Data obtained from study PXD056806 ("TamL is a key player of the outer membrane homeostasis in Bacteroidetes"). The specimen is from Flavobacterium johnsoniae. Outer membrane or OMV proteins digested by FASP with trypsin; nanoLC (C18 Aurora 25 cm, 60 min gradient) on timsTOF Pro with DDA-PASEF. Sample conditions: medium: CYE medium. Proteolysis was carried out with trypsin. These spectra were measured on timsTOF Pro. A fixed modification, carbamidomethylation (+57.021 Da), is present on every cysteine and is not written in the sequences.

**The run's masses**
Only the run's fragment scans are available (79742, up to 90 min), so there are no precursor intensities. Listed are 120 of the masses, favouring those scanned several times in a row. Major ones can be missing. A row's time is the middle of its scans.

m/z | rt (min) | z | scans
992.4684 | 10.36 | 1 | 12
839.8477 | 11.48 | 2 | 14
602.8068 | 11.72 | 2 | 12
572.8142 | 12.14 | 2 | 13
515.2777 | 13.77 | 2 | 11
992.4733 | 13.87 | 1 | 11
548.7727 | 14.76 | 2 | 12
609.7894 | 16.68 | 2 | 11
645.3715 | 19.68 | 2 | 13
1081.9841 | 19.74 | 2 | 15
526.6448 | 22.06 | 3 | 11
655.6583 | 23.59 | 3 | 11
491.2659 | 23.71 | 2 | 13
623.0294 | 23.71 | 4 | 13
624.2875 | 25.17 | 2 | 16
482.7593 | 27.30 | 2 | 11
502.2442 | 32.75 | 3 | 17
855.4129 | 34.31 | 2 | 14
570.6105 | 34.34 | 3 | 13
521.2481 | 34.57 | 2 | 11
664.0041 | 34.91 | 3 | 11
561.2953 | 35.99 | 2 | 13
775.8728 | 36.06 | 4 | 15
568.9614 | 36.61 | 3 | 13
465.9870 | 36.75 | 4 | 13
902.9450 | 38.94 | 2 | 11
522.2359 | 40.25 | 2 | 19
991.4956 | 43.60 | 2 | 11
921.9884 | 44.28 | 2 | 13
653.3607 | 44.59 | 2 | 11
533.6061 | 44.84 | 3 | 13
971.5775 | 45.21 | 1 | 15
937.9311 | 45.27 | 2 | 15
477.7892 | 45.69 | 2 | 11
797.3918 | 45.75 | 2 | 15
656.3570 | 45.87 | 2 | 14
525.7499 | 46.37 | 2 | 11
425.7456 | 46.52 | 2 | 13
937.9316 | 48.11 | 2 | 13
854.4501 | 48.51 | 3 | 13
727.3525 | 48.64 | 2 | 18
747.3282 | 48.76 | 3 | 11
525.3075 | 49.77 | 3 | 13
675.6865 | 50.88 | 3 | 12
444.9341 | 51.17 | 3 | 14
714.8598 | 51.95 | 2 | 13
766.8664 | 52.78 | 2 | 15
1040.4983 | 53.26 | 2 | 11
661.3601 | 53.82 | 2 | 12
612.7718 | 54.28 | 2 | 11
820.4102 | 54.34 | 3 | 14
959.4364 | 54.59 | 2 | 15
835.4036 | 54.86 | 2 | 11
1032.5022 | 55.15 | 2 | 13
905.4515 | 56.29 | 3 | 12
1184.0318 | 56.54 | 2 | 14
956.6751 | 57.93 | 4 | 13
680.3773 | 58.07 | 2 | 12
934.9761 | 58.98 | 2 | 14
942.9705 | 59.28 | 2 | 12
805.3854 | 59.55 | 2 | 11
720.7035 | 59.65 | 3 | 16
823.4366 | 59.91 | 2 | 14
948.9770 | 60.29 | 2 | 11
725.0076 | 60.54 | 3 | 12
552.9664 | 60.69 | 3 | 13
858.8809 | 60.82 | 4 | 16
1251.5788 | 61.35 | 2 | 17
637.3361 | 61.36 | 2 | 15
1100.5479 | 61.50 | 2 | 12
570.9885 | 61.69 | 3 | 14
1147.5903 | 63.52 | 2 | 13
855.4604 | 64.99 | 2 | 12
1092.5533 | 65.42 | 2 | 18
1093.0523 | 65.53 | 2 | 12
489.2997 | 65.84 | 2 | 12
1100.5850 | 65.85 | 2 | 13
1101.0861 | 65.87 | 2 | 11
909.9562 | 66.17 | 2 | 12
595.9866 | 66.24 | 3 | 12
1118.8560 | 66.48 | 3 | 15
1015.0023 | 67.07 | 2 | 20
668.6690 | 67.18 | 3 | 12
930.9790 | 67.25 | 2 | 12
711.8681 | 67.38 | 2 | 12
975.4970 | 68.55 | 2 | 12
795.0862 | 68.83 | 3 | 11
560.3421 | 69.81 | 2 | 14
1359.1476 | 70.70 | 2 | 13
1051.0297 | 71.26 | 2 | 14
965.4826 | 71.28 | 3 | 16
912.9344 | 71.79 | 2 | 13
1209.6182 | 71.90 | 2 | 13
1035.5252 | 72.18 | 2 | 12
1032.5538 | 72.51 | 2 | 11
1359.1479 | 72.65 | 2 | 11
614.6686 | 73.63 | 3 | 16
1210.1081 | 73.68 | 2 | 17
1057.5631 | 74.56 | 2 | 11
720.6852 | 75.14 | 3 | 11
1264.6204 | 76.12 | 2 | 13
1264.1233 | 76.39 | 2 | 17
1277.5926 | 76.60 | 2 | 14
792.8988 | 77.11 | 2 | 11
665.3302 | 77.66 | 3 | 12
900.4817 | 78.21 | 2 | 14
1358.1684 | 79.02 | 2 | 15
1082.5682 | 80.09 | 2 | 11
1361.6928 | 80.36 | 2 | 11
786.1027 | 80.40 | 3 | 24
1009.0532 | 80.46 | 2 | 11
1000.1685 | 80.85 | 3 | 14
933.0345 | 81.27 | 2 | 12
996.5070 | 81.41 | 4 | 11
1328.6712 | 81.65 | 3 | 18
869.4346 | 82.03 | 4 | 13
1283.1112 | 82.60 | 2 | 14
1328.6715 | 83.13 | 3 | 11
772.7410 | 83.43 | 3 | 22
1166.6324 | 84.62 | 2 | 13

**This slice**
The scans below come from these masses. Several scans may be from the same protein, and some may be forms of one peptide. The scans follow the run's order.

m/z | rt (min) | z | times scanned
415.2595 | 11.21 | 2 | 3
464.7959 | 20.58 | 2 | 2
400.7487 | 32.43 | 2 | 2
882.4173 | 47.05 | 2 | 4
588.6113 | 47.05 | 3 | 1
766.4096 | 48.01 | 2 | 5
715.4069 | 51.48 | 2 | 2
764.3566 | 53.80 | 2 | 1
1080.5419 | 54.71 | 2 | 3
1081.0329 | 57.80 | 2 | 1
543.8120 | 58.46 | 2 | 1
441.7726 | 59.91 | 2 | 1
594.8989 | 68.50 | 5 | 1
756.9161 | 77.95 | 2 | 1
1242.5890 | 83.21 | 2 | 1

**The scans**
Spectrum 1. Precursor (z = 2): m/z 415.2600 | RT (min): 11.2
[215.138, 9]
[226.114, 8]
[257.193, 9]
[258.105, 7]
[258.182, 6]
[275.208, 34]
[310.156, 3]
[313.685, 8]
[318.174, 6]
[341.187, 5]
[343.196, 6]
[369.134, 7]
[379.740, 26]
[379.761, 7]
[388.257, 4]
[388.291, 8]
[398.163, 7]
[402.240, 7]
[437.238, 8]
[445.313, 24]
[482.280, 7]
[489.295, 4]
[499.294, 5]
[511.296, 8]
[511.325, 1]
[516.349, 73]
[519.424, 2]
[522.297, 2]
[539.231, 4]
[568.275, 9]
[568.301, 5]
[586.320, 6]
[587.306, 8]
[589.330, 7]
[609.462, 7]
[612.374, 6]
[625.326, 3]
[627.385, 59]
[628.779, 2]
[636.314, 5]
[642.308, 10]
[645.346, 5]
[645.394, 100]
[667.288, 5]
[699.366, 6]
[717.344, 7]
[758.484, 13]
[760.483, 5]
Assigned peaks: 275.208 [y2], 388.291 [y3], 445.313 [y4], 516.349 [y5], 645.394 [y6], 758.484 [y7], 379.740 [y7(2+)], 258.182 [y2-17], 627.385 [y6-18]
Call: ALEAGLKK
Estimated confidence: firm, 99%
Close rivals: nothing close
From: Small ribosomal subunit protein uS11 (rpsK, A5FN17)

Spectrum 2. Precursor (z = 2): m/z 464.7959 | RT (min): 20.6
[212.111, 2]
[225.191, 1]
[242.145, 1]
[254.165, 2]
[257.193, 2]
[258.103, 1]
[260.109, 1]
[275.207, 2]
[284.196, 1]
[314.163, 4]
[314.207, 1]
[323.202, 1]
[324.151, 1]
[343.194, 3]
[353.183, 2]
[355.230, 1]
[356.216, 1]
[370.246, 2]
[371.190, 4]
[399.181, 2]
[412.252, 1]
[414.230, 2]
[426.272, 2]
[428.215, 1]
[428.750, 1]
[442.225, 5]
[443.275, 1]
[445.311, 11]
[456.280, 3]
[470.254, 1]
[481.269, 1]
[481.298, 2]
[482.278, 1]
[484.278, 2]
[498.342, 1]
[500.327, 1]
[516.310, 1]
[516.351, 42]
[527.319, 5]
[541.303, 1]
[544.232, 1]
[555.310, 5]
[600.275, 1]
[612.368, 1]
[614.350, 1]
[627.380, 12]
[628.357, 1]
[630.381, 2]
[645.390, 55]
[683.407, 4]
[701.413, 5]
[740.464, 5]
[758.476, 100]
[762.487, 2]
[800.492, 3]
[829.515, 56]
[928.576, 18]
Relative to scan 1, this peptide measures about 99.07 Da heavier. The peaks in common include scan 1's y2, y4, y5, y6 and y7.
Assigned peaks: 275.207 [y2], 445.311 [y4], 516.351 [y5], 645.390 [y6], 323.202 [y6(2+)], 758.476 [y7], 829.515 [y8], 284.196 [b3], 484.278 [b5], 541.303 [b6], 627.380 [y6-18], 628.357 [y6-17], 740.464 [y7-18], 456.280 [parent-17(2+)], 928.576 [parent], 370.246 [internal AGLK], 371.190 [internal LEAG]
Call: VALEAGLKK
Estimated confidence: firm, 99%
Close rivals: nothing close
From: Small ribosomal subunit protein uS11 (rpsK, A5FN17)

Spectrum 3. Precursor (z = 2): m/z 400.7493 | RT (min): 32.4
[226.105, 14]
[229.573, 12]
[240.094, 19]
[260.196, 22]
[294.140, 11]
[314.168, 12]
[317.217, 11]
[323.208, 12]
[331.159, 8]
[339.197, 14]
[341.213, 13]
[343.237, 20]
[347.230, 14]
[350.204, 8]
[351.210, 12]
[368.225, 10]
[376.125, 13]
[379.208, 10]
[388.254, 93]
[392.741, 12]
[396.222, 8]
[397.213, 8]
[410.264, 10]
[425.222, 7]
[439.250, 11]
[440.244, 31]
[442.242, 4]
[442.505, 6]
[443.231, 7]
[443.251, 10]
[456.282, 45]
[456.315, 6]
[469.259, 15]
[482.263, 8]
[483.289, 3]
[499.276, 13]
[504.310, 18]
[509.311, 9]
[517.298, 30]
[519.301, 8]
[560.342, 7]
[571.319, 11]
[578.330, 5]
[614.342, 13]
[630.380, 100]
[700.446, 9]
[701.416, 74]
Relative to scan 2, this peptide measures about 128.09 Da lighter. Shifted by that mass: that scan's y4 to 317.217 (y3 here), y5 to 388.254 (y4 here), y6 to 517.298 (y5 here), y7 to 630.380 (y6 here), y8 to 701.416 (y7 here).
Assigned peaks: 260.196 [y2], 317.217 [y3], 388.254 [y4], 517.298 [y5], 630.380 [y6], 701.416 [y7], 351.210 [y7(2+)], 314.168 [internal ALE]
Call: VALEAGLK
Estimated confidence: firm, 99%
Close rivals: nothing close
From: Small ribosomal subunit protein uS11 (rpsK, A5FN17)

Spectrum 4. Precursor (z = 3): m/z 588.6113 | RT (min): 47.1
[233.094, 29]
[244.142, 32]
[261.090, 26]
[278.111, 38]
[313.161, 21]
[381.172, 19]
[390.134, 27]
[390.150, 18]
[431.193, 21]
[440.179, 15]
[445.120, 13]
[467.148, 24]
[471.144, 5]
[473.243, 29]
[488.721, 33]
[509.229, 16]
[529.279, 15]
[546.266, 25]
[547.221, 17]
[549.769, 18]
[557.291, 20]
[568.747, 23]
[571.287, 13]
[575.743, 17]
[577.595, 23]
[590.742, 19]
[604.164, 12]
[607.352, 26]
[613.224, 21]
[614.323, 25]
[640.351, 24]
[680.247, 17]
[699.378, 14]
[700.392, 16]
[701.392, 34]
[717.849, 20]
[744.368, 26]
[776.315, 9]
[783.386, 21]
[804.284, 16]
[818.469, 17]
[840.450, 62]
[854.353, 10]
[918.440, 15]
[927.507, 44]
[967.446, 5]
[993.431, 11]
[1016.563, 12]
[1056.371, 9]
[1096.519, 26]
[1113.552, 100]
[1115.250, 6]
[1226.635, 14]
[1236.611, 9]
Assigned peaks: 840.450 [y7], 927.507 [y8], 1113.552 [y10], 557.291 [y10(2+)], 1226.635 [y11], 278.111 [b2], 607.352 [y5-17], 1096.519 [y10-17], 261.090 [b2-17], 390.134 [b3-17], 431.193 [internal EMIG]
Call: NYEMIGESESINHIK
Estimated confidence: good, 90%
Close rivals: nothing close
From: Two component, sigma54 specific, transcriptional regulator, Fis family (Fjoh_5047, A5F9S0)

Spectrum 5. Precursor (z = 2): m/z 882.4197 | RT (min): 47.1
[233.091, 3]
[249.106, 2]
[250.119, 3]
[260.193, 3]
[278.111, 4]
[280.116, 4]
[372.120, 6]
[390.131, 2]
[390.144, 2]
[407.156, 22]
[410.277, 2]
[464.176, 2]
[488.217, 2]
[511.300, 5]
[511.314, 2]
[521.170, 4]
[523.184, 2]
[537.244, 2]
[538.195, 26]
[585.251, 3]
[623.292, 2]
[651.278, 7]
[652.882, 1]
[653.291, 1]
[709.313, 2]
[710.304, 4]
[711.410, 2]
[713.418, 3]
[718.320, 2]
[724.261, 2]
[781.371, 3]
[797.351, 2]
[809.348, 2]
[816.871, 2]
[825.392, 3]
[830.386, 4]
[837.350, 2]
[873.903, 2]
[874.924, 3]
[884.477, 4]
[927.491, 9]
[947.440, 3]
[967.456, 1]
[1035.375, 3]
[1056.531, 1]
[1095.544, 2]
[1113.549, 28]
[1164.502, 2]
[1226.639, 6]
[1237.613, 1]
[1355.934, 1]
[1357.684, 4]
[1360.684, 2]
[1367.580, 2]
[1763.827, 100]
Same neutral mass as scan 4, at another charge and at about the same time. The peaks in common include scan 4's b2, y8, y10 and y11.
Assigned peaks: 260.193 [y2], 511.300 [y4], 711.410 [y6], 927.491 [y8], 1056.531 [y9], 1113.549 [y10], 1226.639 [y11], 1357.684 [y12], 825.392 [y14(2+)], 278.111 [b2], 407.156 [b3], 538.195 [b4], 651.278 [b5], 837.350 [b7], 1367.580 [b12], 809.348 [b14(2+)], 1095.544 [y10-18], 816.871 [y14-17(2+)], 390.131 [b3-17], 521.170 [b4-17], 250.119 [a2], 873.903 [parent-17(2+)], 1763.827 [parent]
Call: NYEMIGESESINHIK
Estimated confidence: firm, 99%
Close rivals: nothing close
From: Two component, sigma54 specific, transcriptional regulator, Fis family (Fjoh_5047, A5F9S0)

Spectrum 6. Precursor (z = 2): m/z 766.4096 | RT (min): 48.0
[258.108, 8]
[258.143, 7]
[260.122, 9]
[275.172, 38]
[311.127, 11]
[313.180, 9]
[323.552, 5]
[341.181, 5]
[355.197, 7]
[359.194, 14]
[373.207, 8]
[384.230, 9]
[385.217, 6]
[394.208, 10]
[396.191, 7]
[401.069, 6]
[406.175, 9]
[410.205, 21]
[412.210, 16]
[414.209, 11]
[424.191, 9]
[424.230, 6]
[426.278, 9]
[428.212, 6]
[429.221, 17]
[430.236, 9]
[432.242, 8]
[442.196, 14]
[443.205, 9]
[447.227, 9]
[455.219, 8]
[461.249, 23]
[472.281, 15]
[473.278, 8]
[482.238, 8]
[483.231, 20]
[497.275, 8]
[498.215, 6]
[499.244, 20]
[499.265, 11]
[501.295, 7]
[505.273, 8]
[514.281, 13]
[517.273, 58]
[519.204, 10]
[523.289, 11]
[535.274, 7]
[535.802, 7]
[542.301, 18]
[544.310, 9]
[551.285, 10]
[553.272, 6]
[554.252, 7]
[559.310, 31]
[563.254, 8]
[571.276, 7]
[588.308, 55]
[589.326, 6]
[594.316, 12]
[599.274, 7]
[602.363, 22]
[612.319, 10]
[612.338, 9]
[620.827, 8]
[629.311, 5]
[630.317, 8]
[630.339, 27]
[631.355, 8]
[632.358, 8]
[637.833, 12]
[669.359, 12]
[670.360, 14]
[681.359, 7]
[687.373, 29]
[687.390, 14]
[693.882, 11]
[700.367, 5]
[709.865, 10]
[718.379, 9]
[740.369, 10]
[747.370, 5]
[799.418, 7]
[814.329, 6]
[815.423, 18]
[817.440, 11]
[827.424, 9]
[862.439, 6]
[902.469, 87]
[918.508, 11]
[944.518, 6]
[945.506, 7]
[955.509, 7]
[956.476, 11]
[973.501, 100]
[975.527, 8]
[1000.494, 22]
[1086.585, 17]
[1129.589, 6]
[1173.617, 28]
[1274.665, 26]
Assigned peaks: 275.172 [y2], 517.273 [y4], 588.308 [y5], 687.373 [y6], 815.423 [y7], 902.469 [y8], 973.501 [y9], 1086.585 [y10], 1173.617 [y11], 1274.665 [y12], 637.833 [y12(2+)], 258.143 [b3], 359.194 [b4], 559.310 [b6], 630.339 [b7], 944.518 [b10], 1129.589 [b12], 385.217 [y3-18], 571.276 [y5-17], 670.360 [y6-17], 955.509 [y9-18], 956.476 [y9-17], 341.181 [b4-18], 428.212 [b5-18], 612.338 [b7-18], 827.424 [b9-18], 373.207 [internal TSLA]
Call: SAVTSLASQVANQQK
Estimated confidence: firm, 99%
Close rivals: nothing close
From: AsmA-like C-terminal region (SAMN05444388_101196, A0A1M5G061)

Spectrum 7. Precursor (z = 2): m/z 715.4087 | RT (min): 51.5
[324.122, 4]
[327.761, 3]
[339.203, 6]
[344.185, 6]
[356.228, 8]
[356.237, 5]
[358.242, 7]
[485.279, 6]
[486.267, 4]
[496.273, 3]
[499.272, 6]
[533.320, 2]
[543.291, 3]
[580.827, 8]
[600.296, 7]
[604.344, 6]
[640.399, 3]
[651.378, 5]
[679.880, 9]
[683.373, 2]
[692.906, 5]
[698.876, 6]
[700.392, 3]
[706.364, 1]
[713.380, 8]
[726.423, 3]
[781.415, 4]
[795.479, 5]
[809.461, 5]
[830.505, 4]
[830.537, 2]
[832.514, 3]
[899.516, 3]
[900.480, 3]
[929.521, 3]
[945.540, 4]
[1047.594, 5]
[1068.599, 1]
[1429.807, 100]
Assigned peaks: 604.344 [y5], 830.505 [y7], 945.540 [y8], 651.378 [y12(2+)], 485.279 [b6], 600.296 [b7], 713.380 [b8], 1068.599 [b11], 700.392 [y6-17], 1429.807 [parent]
Call: GAAALTDLINKNTK
Estimated confidence: good, 90%
Close rivals: nothing close
From: AsmA-like C-terminal region (SAMN05444388_101196, A0A1M5G061)

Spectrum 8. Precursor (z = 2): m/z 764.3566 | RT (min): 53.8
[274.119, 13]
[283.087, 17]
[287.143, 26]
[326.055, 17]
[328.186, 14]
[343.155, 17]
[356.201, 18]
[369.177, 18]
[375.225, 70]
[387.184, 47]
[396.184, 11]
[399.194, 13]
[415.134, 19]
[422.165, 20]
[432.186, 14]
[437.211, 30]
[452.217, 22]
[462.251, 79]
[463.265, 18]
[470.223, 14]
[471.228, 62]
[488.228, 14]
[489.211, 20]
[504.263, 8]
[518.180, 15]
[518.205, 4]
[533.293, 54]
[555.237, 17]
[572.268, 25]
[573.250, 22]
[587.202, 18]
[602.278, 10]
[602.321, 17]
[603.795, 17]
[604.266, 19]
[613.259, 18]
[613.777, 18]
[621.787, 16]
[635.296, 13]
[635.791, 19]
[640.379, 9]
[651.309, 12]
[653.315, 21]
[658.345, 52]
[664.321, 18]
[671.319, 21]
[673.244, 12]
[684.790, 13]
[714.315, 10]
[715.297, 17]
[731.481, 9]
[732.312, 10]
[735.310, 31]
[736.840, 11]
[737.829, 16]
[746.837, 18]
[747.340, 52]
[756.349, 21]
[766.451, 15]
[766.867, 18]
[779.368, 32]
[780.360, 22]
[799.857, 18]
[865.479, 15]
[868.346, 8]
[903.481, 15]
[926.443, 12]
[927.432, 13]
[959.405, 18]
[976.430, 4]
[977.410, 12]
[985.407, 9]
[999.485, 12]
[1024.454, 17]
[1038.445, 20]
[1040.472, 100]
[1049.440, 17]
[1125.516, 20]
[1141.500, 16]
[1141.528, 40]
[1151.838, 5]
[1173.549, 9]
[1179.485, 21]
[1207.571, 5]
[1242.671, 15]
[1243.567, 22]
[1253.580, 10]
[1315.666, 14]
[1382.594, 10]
Assigned peaks: 375.225 [y3], 462.251 [y4], 533.293 [y5], 664.321 [y6], 779.368 [y7], 926.443 [y8], 1040.472 [y9], 1141.528 [y10], 621.787 [y11(2+)], 671.319 [y12(2+)], 387.184 [b4], 488.228 [b5], 602.278 [b6], 369.177 [b4-18], 470.223 [b5-18], 732.312 [b7-17], 977.410 [b9-18], 1049.440 [b10-17]
Call: ADVTTNFDMASVEK
Estimated confidence: firm, 99%
Close rivals: nothing close
From: AsmA-like C-terminal region (SAMN05444388_101196, A0A1M5G061)

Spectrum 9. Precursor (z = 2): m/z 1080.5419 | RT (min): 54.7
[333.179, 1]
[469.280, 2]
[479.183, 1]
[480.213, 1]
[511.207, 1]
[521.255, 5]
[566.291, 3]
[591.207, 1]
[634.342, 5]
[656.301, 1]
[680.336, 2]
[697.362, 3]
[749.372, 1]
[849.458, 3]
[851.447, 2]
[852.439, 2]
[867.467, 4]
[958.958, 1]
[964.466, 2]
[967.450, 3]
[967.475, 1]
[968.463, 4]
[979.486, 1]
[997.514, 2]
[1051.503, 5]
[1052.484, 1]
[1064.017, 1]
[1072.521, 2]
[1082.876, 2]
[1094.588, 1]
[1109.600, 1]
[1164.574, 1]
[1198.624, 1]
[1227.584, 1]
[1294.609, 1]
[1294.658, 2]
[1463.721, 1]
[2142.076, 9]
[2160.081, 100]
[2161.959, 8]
Assigned peaks: 333.179 [y3], 521.255 [y5], 634.342 [y6], 749.372 [y7], 964.466 [y9], 1051.503 [y10], 1164.574 [y11], 1463.721 [y14], 967.450 [y18(2+)], 469.280 [b4], 697.362 [b6], 867.467 [b8], 1109.600 [b10], 958.958 [y18-17(2+)], 566.291 [b5-17], 680.336 [b6-17], 849.458 [b8-18], 979.486 [b9-17], 2160.081 [parent]
Call: LINQNNGIEISSQDLSTGEK
Estimated confidence: firm, 99%
Close rivals: nothing close
From: AAA ATPase (Fjoh_4877, A5FA88)

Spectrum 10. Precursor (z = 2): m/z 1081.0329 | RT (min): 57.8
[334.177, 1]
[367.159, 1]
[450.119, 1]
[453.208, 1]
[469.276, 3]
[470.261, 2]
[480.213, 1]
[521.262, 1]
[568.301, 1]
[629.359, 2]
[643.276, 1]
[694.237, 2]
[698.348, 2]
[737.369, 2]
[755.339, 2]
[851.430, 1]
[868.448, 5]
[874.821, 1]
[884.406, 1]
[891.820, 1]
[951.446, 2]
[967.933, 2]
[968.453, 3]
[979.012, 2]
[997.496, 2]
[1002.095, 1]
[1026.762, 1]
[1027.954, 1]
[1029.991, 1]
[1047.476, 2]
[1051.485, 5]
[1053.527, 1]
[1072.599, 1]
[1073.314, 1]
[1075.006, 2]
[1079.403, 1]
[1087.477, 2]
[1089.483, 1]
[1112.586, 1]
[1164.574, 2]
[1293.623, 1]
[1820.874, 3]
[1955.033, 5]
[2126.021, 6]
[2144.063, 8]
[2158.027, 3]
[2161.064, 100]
Against scan 9, the neutral mass is about 0.98 Da heavier. The peaks in common include scan 9's b4, y5, y10 and y11. Shifted by that mass, divided by the ion's charge: that scan's b6 to 698.348, b8 to 868.448, y18(2+) to 967.933.
Assigned peaks: 521.262 [y5], 1051.485 [y10], 1164.574 [y11], 1293.623 [y12], 1820.874 [y17], 967.933 [y18(2+)], 469.276 [b4], 698.348 [b6], 868.448 [b8], 997.496 [b9], 737.369 [b7-18], 851.430 [b8-17], 2161.064 [parent]
Call: LINQNN[+0.9840]GIEISSQDLSTGEK
Estimated confidence: fair, 65%
Close rivals: LINQN[+0.9840]NGIEISSQDLSTGEK (speculative, 10%); LINQ[+0.9840]NNGIEISSQDLSTGEK (speculative, 5%); something else (speculative, 20%)
The peaks do not settle the modification site.
From: AAA ATPase (Fjoh_4877, A5FA88)

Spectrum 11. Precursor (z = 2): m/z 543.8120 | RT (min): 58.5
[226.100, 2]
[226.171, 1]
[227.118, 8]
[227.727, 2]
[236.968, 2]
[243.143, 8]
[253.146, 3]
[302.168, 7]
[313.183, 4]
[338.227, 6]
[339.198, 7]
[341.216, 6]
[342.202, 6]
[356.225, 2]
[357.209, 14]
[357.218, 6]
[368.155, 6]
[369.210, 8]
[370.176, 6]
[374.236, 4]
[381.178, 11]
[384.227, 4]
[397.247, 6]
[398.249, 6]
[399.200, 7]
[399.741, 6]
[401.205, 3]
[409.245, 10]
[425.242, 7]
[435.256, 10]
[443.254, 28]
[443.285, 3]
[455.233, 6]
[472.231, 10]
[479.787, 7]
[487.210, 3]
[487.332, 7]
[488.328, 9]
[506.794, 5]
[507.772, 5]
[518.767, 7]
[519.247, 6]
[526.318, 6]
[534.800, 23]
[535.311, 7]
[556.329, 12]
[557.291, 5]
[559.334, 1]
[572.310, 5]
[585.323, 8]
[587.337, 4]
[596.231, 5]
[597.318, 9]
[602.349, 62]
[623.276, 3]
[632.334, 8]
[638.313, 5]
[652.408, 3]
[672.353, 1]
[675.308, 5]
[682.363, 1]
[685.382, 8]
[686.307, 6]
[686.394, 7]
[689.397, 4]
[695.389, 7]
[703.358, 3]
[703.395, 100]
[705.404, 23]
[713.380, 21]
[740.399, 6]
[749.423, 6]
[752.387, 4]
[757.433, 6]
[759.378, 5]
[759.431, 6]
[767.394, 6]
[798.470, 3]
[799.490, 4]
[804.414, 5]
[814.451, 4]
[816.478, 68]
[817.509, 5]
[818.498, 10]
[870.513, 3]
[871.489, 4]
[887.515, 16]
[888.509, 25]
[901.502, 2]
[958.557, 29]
Against scan 7, this peptide measures about 343.19 Da lighter. Recurring here: that scan's b8. Shifted by that mass, divided by the ion's charge: scan 7's y8 to 602.349 (y5 here), y12(2+) to 479.787 (y9(2+) here).
Assigned peaks: 374.236 [y3], 602.349 [y5], 703.395 [y6], 816.478 [y7], 887.515 [y8], 958.557 [y9], 479.787 [y9(2+)], 384.227 [b5], 713.380 [b8], 243.143 [y2-18], 356.225 [y3-18], 357.209 [y3-17], 585.323 [y5-17], 685.382 [y6-18], 798.470 [y7-18], 399.741 [y7-18(2+)], 435.256 [y8-18(2+)], 506.794 [y10-17(2+)], 534.800 [parent-18(2+)], 341.216 [internal LIN], 342.202 [internal DLI]
Call: GAAALTDLINK
Estimated confidence: firm, 99%
Close rivals: nothing close
From: AsmA-like C-terminal region (SAMN05444388_101196, A0A1M5G061)

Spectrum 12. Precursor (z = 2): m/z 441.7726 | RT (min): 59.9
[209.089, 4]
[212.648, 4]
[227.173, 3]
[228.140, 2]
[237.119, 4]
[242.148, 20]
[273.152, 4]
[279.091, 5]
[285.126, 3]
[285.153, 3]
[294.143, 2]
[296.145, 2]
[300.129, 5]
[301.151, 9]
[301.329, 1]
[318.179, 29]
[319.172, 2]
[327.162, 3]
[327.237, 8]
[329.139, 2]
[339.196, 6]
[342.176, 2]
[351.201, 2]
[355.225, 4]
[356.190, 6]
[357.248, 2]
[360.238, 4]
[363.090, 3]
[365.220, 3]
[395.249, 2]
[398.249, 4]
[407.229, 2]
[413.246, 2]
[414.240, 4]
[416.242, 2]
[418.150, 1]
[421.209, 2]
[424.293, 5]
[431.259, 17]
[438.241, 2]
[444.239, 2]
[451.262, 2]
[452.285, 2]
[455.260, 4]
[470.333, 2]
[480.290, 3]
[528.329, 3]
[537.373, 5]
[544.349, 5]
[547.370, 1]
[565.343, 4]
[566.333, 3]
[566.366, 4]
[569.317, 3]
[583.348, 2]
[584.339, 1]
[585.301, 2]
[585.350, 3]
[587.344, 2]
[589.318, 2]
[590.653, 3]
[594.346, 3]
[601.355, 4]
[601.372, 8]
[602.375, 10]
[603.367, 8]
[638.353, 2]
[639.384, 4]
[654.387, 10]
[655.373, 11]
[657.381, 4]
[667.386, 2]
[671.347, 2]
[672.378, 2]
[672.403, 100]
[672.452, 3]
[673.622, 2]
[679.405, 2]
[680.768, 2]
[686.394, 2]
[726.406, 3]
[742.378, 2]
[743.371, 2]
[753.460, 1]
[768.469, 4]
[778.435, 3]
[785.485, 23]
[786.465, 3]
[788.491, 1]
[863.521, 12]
Assigned peaks: 318.179 [y3], 431.259 [y4], 544.349 [y5], 601.372 [y6], 672.403 [y7], 785.485 [y8], 452.285 [b5], 679.405 [b7], 301.151 [y3-17], 414.240 [y4-17], 584.339 [y6-17], 655.373 [y7-17], 768.469 [y8-17], 547.370 [b6-18], 424.293 [a5], 227.173 [internal II], 242.148 [internal IAG], 285.153 [internal ING]
Call: PIAGIINGK
Estimated confidence: firm, 99%
Close rivals: nothing close
From: AsmA-like C-terminal region (SAMN05444388_101196, A0A1M5G061)

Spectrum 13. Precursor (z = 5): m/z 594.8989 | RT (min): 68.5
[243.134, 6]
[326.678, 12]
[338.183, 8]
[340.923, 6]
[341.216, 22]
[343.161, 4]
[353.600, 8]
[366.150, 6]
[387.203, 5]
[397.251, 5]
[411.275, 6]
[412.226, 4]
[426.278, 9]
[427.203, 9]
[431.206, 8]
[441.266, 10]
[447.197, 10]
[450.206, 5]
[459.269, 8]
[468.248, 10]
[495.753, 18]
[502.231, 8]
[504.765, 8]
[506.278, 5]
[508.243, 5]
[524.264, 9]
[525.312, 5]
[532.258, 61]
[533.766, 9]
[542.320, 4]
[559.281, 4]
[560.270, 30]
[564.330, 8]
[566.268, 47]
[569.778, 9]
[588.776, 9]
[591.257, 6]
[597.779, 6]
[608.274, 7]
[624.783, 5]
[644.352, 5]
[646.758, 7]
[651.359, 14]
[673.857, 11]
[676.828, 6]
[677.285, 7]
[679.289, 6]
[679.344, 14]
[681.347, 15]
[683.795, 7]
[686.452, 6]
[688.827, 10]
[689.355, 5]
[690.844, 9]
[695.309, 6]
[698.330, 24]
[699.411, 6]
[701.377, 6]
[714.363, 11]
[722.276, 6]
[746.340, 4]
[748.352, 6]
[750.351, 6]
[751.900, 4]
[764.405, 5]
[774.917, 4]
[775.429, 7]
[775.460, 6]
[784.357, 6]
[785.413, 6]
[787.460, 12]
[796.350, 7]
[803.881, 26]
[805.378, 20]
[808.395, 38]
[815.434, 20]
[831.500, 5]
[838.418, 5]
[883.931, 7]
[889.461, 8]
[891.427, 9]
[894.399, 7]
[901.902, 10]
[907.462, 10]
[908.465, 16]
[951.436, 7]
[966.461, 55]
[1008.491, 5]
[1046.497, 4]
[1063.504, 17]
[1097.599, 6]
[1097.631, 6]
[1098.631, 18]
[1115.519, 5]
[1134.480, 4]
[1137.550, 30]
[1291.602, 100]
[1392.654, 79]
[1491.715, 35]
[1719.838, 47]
Assigned peaks: 341.216 [y3], 714.363 [y6], 966.461 [y8], 1063.504 [y9], 532.258 [y9(2+)], 597.779 [y10(2+)], 1291.602 [y11], 431.206 [y11(3+)], 1392.654 [y12], 1491.715 [y13], 803.881 [y14(2+)], 1719.838 [y15], 338.183 [b3], 566.268 [b6], 679.344 [b7], 808.395 [b8], 907.462 [b9], 1008.491 [b10], 504.765 [b10(2+)], 1137.550 [b11], 1046.497 [y9-17], 908.465 [y16-17(2+)], 889.461 [b9-18], 495.753 [b10-18(2+)], 560.270 [b11-18(2+)], 673.857 [b13-17(2+)], 651.359 [a7], 243.134 [internal IE], 366.150 [internal HNGG], 427.203 [internal TPMP]
Call: SIHNGGIEVTEIIDVTPMPHN[+0.9840]GCRPPK with an M+1 precursor
Estimated confidence: fair, 75%
Close rivals: something else (speculative, 25%)
From: Small ribosomal subunit protein uS11 (rpsK, A5FN17), if the peptide is right

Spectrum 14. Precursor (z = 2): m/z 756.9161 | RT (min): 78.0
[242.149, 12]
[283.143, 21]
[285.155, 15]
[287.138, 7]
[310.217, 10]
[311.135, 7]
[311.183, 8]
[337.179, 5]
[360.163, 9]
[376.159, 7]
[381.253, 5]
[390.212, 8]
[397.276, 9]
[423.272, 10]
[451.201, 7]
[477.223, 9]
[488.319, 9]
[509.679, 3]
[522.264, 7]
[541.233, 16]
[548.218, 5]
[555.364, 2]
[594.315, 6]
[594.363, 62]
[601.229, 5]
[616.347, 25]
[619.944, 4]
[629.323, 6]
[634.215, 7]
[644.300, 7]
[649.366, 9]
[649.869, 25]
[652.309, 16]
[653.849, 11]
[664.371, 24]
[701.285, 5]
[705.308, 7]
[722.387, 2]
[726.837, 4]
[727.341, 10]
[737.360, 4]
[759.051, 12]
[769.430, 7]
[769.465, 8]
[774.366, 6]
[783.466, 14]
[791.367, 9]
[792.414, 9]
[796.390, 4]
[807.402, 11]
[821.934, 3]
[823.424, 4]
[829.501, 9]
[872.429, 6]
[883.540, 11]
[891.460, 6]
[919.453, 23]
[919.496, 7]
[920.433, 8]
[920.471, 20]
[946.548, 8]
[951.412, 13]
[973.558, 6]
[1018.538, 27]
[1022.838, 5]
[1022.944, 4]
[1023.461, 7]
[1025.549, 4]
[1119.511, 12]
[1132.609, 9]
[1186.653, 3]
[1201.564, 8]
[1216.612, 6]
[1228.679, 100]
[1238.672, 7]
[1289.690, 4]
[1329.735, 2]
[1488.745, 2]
Assigned peaks: 390.212 [y3], 652.309 [y5], 919.453 [y8], 1018.538 [y9], 1228.679 [y11], 664.371 [y12(2+)], 285.155 [b3], 594.363 [b6]
Call: ANVPIVPVAFDWGK
Estimated confidence: good, 90%
Close rivals: nothing close
From: Acyltransferase (BKM63_18320, A0A1J7BQX4)

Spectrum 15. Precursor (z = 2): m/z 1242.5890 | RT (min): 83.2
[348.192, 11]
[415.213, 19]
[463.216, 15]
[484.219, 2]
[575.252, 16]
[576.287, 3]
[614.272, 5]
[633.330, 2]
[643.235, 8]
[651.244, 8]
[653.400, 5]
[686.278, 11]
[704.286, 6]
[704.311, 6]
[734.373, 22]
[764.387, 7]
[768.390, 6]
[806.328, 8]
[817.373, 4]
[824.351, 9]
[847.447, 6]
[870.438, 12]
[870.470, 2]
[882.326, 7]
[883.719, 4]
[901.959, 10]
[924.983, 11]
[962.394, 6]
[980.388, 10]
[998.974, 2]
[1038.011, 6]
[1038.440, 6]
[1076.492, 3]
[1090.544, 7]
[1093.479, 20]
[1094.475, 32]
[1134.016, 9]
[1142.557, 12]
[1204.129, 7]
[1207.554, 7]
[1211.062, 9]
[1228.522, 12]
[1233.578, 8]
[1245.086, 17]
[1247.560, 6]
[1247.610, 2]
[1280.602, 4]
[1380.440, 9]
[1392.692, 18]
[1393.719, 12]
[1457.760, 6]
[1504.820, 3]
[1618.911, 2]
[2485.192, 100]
Assigned peaks: 348.192 [y4], 463.216 [y5], 633.330 [y7], 734.373 [y8], 847.447 [y9], 1504.820 [y15], 1142.557 [y21(2+)], 415.213 [b4], 575.252 [b5], 704.286 [b6], 980.388 [b8], 1093.479 [b9], 1134.016 [y21-17(2+)], 686.278 [b6-18], 962.394 [b8-18], 1233.578 [parent-18(2+)]
Call: SIDVCEFELPNFSVLTGLN[+0.9840]GSGK
Estimated confidence: good, 90%
Close rivals: nothing close
From: AAA ATPase (Fjoh_4877, A5FA88)

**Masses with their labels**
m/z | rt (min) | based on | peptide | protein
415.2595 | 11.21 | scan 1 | ALEAGLKK | rpsK
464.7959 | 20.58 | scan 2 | VALEAGLKK | rpsK
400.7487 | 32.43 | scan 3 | VALEAGLK | rpsK
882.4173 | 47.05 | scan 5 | NYEMIGESESINHIK | Two component, sigma54 specific, transcriptional regulator, Fis family (A5F9S0)
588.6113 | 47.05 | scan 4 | NYEMIGESESINHIK | Two component, sigma54 specific, transcriptional regulator, Fis family (A5F9S0)
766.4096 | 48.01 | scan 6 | SAVTSLASQVANQQK | AsmA-like C-terminal region (A0A1M5G061)
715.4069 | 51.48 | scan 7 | GAAALTDLINKNTK | AsmA-like C-terminal region (A0A1M5G061)
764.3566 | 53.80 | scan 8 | ADVTTNFDMASVEK | AsmA-like C-terminal region (A0A1M5G061)
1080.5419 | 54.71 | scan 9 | LINQNNGIEISSQDLSTGEK | AAA ATPase (A5FA88)
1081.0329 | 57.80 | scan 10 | LINQNN[+0.9840]GIEISSQDLSTGEK (site uncertain) | AAA ATPase (A5FA88)
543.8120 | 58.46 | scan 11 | GAAALTDLINK | AsmA-like C-terminal region (A0A1M5G061)
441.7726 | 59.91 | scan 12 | PIAGIINGK | AsmA-like C-terminal region (A0A1M5G061)
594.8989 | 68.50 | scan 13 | SIHNGGIEVTEIIDVTPMPHN[+0.9840]GCRPPK with an M+1 precursor (uncertain) | rpsK, if the peptide is right
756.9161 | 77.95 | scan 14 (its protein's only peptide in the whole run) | ANVPIVPVAFDWGK | Acyltransferase (A0A1J7BQX4) (rests on one peptide)
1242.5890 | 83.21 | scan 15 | SIDVCEFELPNFSVLTGLN[+0.9840]GSGK | AAA ATPase (A5FA88)

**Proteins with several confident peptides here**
- Scans 1, 2 and 3: 3 peptides of Small ribosomal subunit protein uS11 (rpsK, A5FN17). These scans cover residues 71-79 of its 127 residues. Scan 13 may belong here too.
- Scans 6, 7, 8, 11 and 12: 5 peptides of AsmA-like C-terminal region (SAMN05444388_101196, A0A1M5G061). These scans cover residues 416-429, 633-641, 798-812 and 819-832 of its 867 residues.
- Scans 9, 10 and 15: 2 peptides of AAA ATPase (Fjoh_4877, A5FA88). These scans cover residues 12-34 and 239-258 of its 591 residues.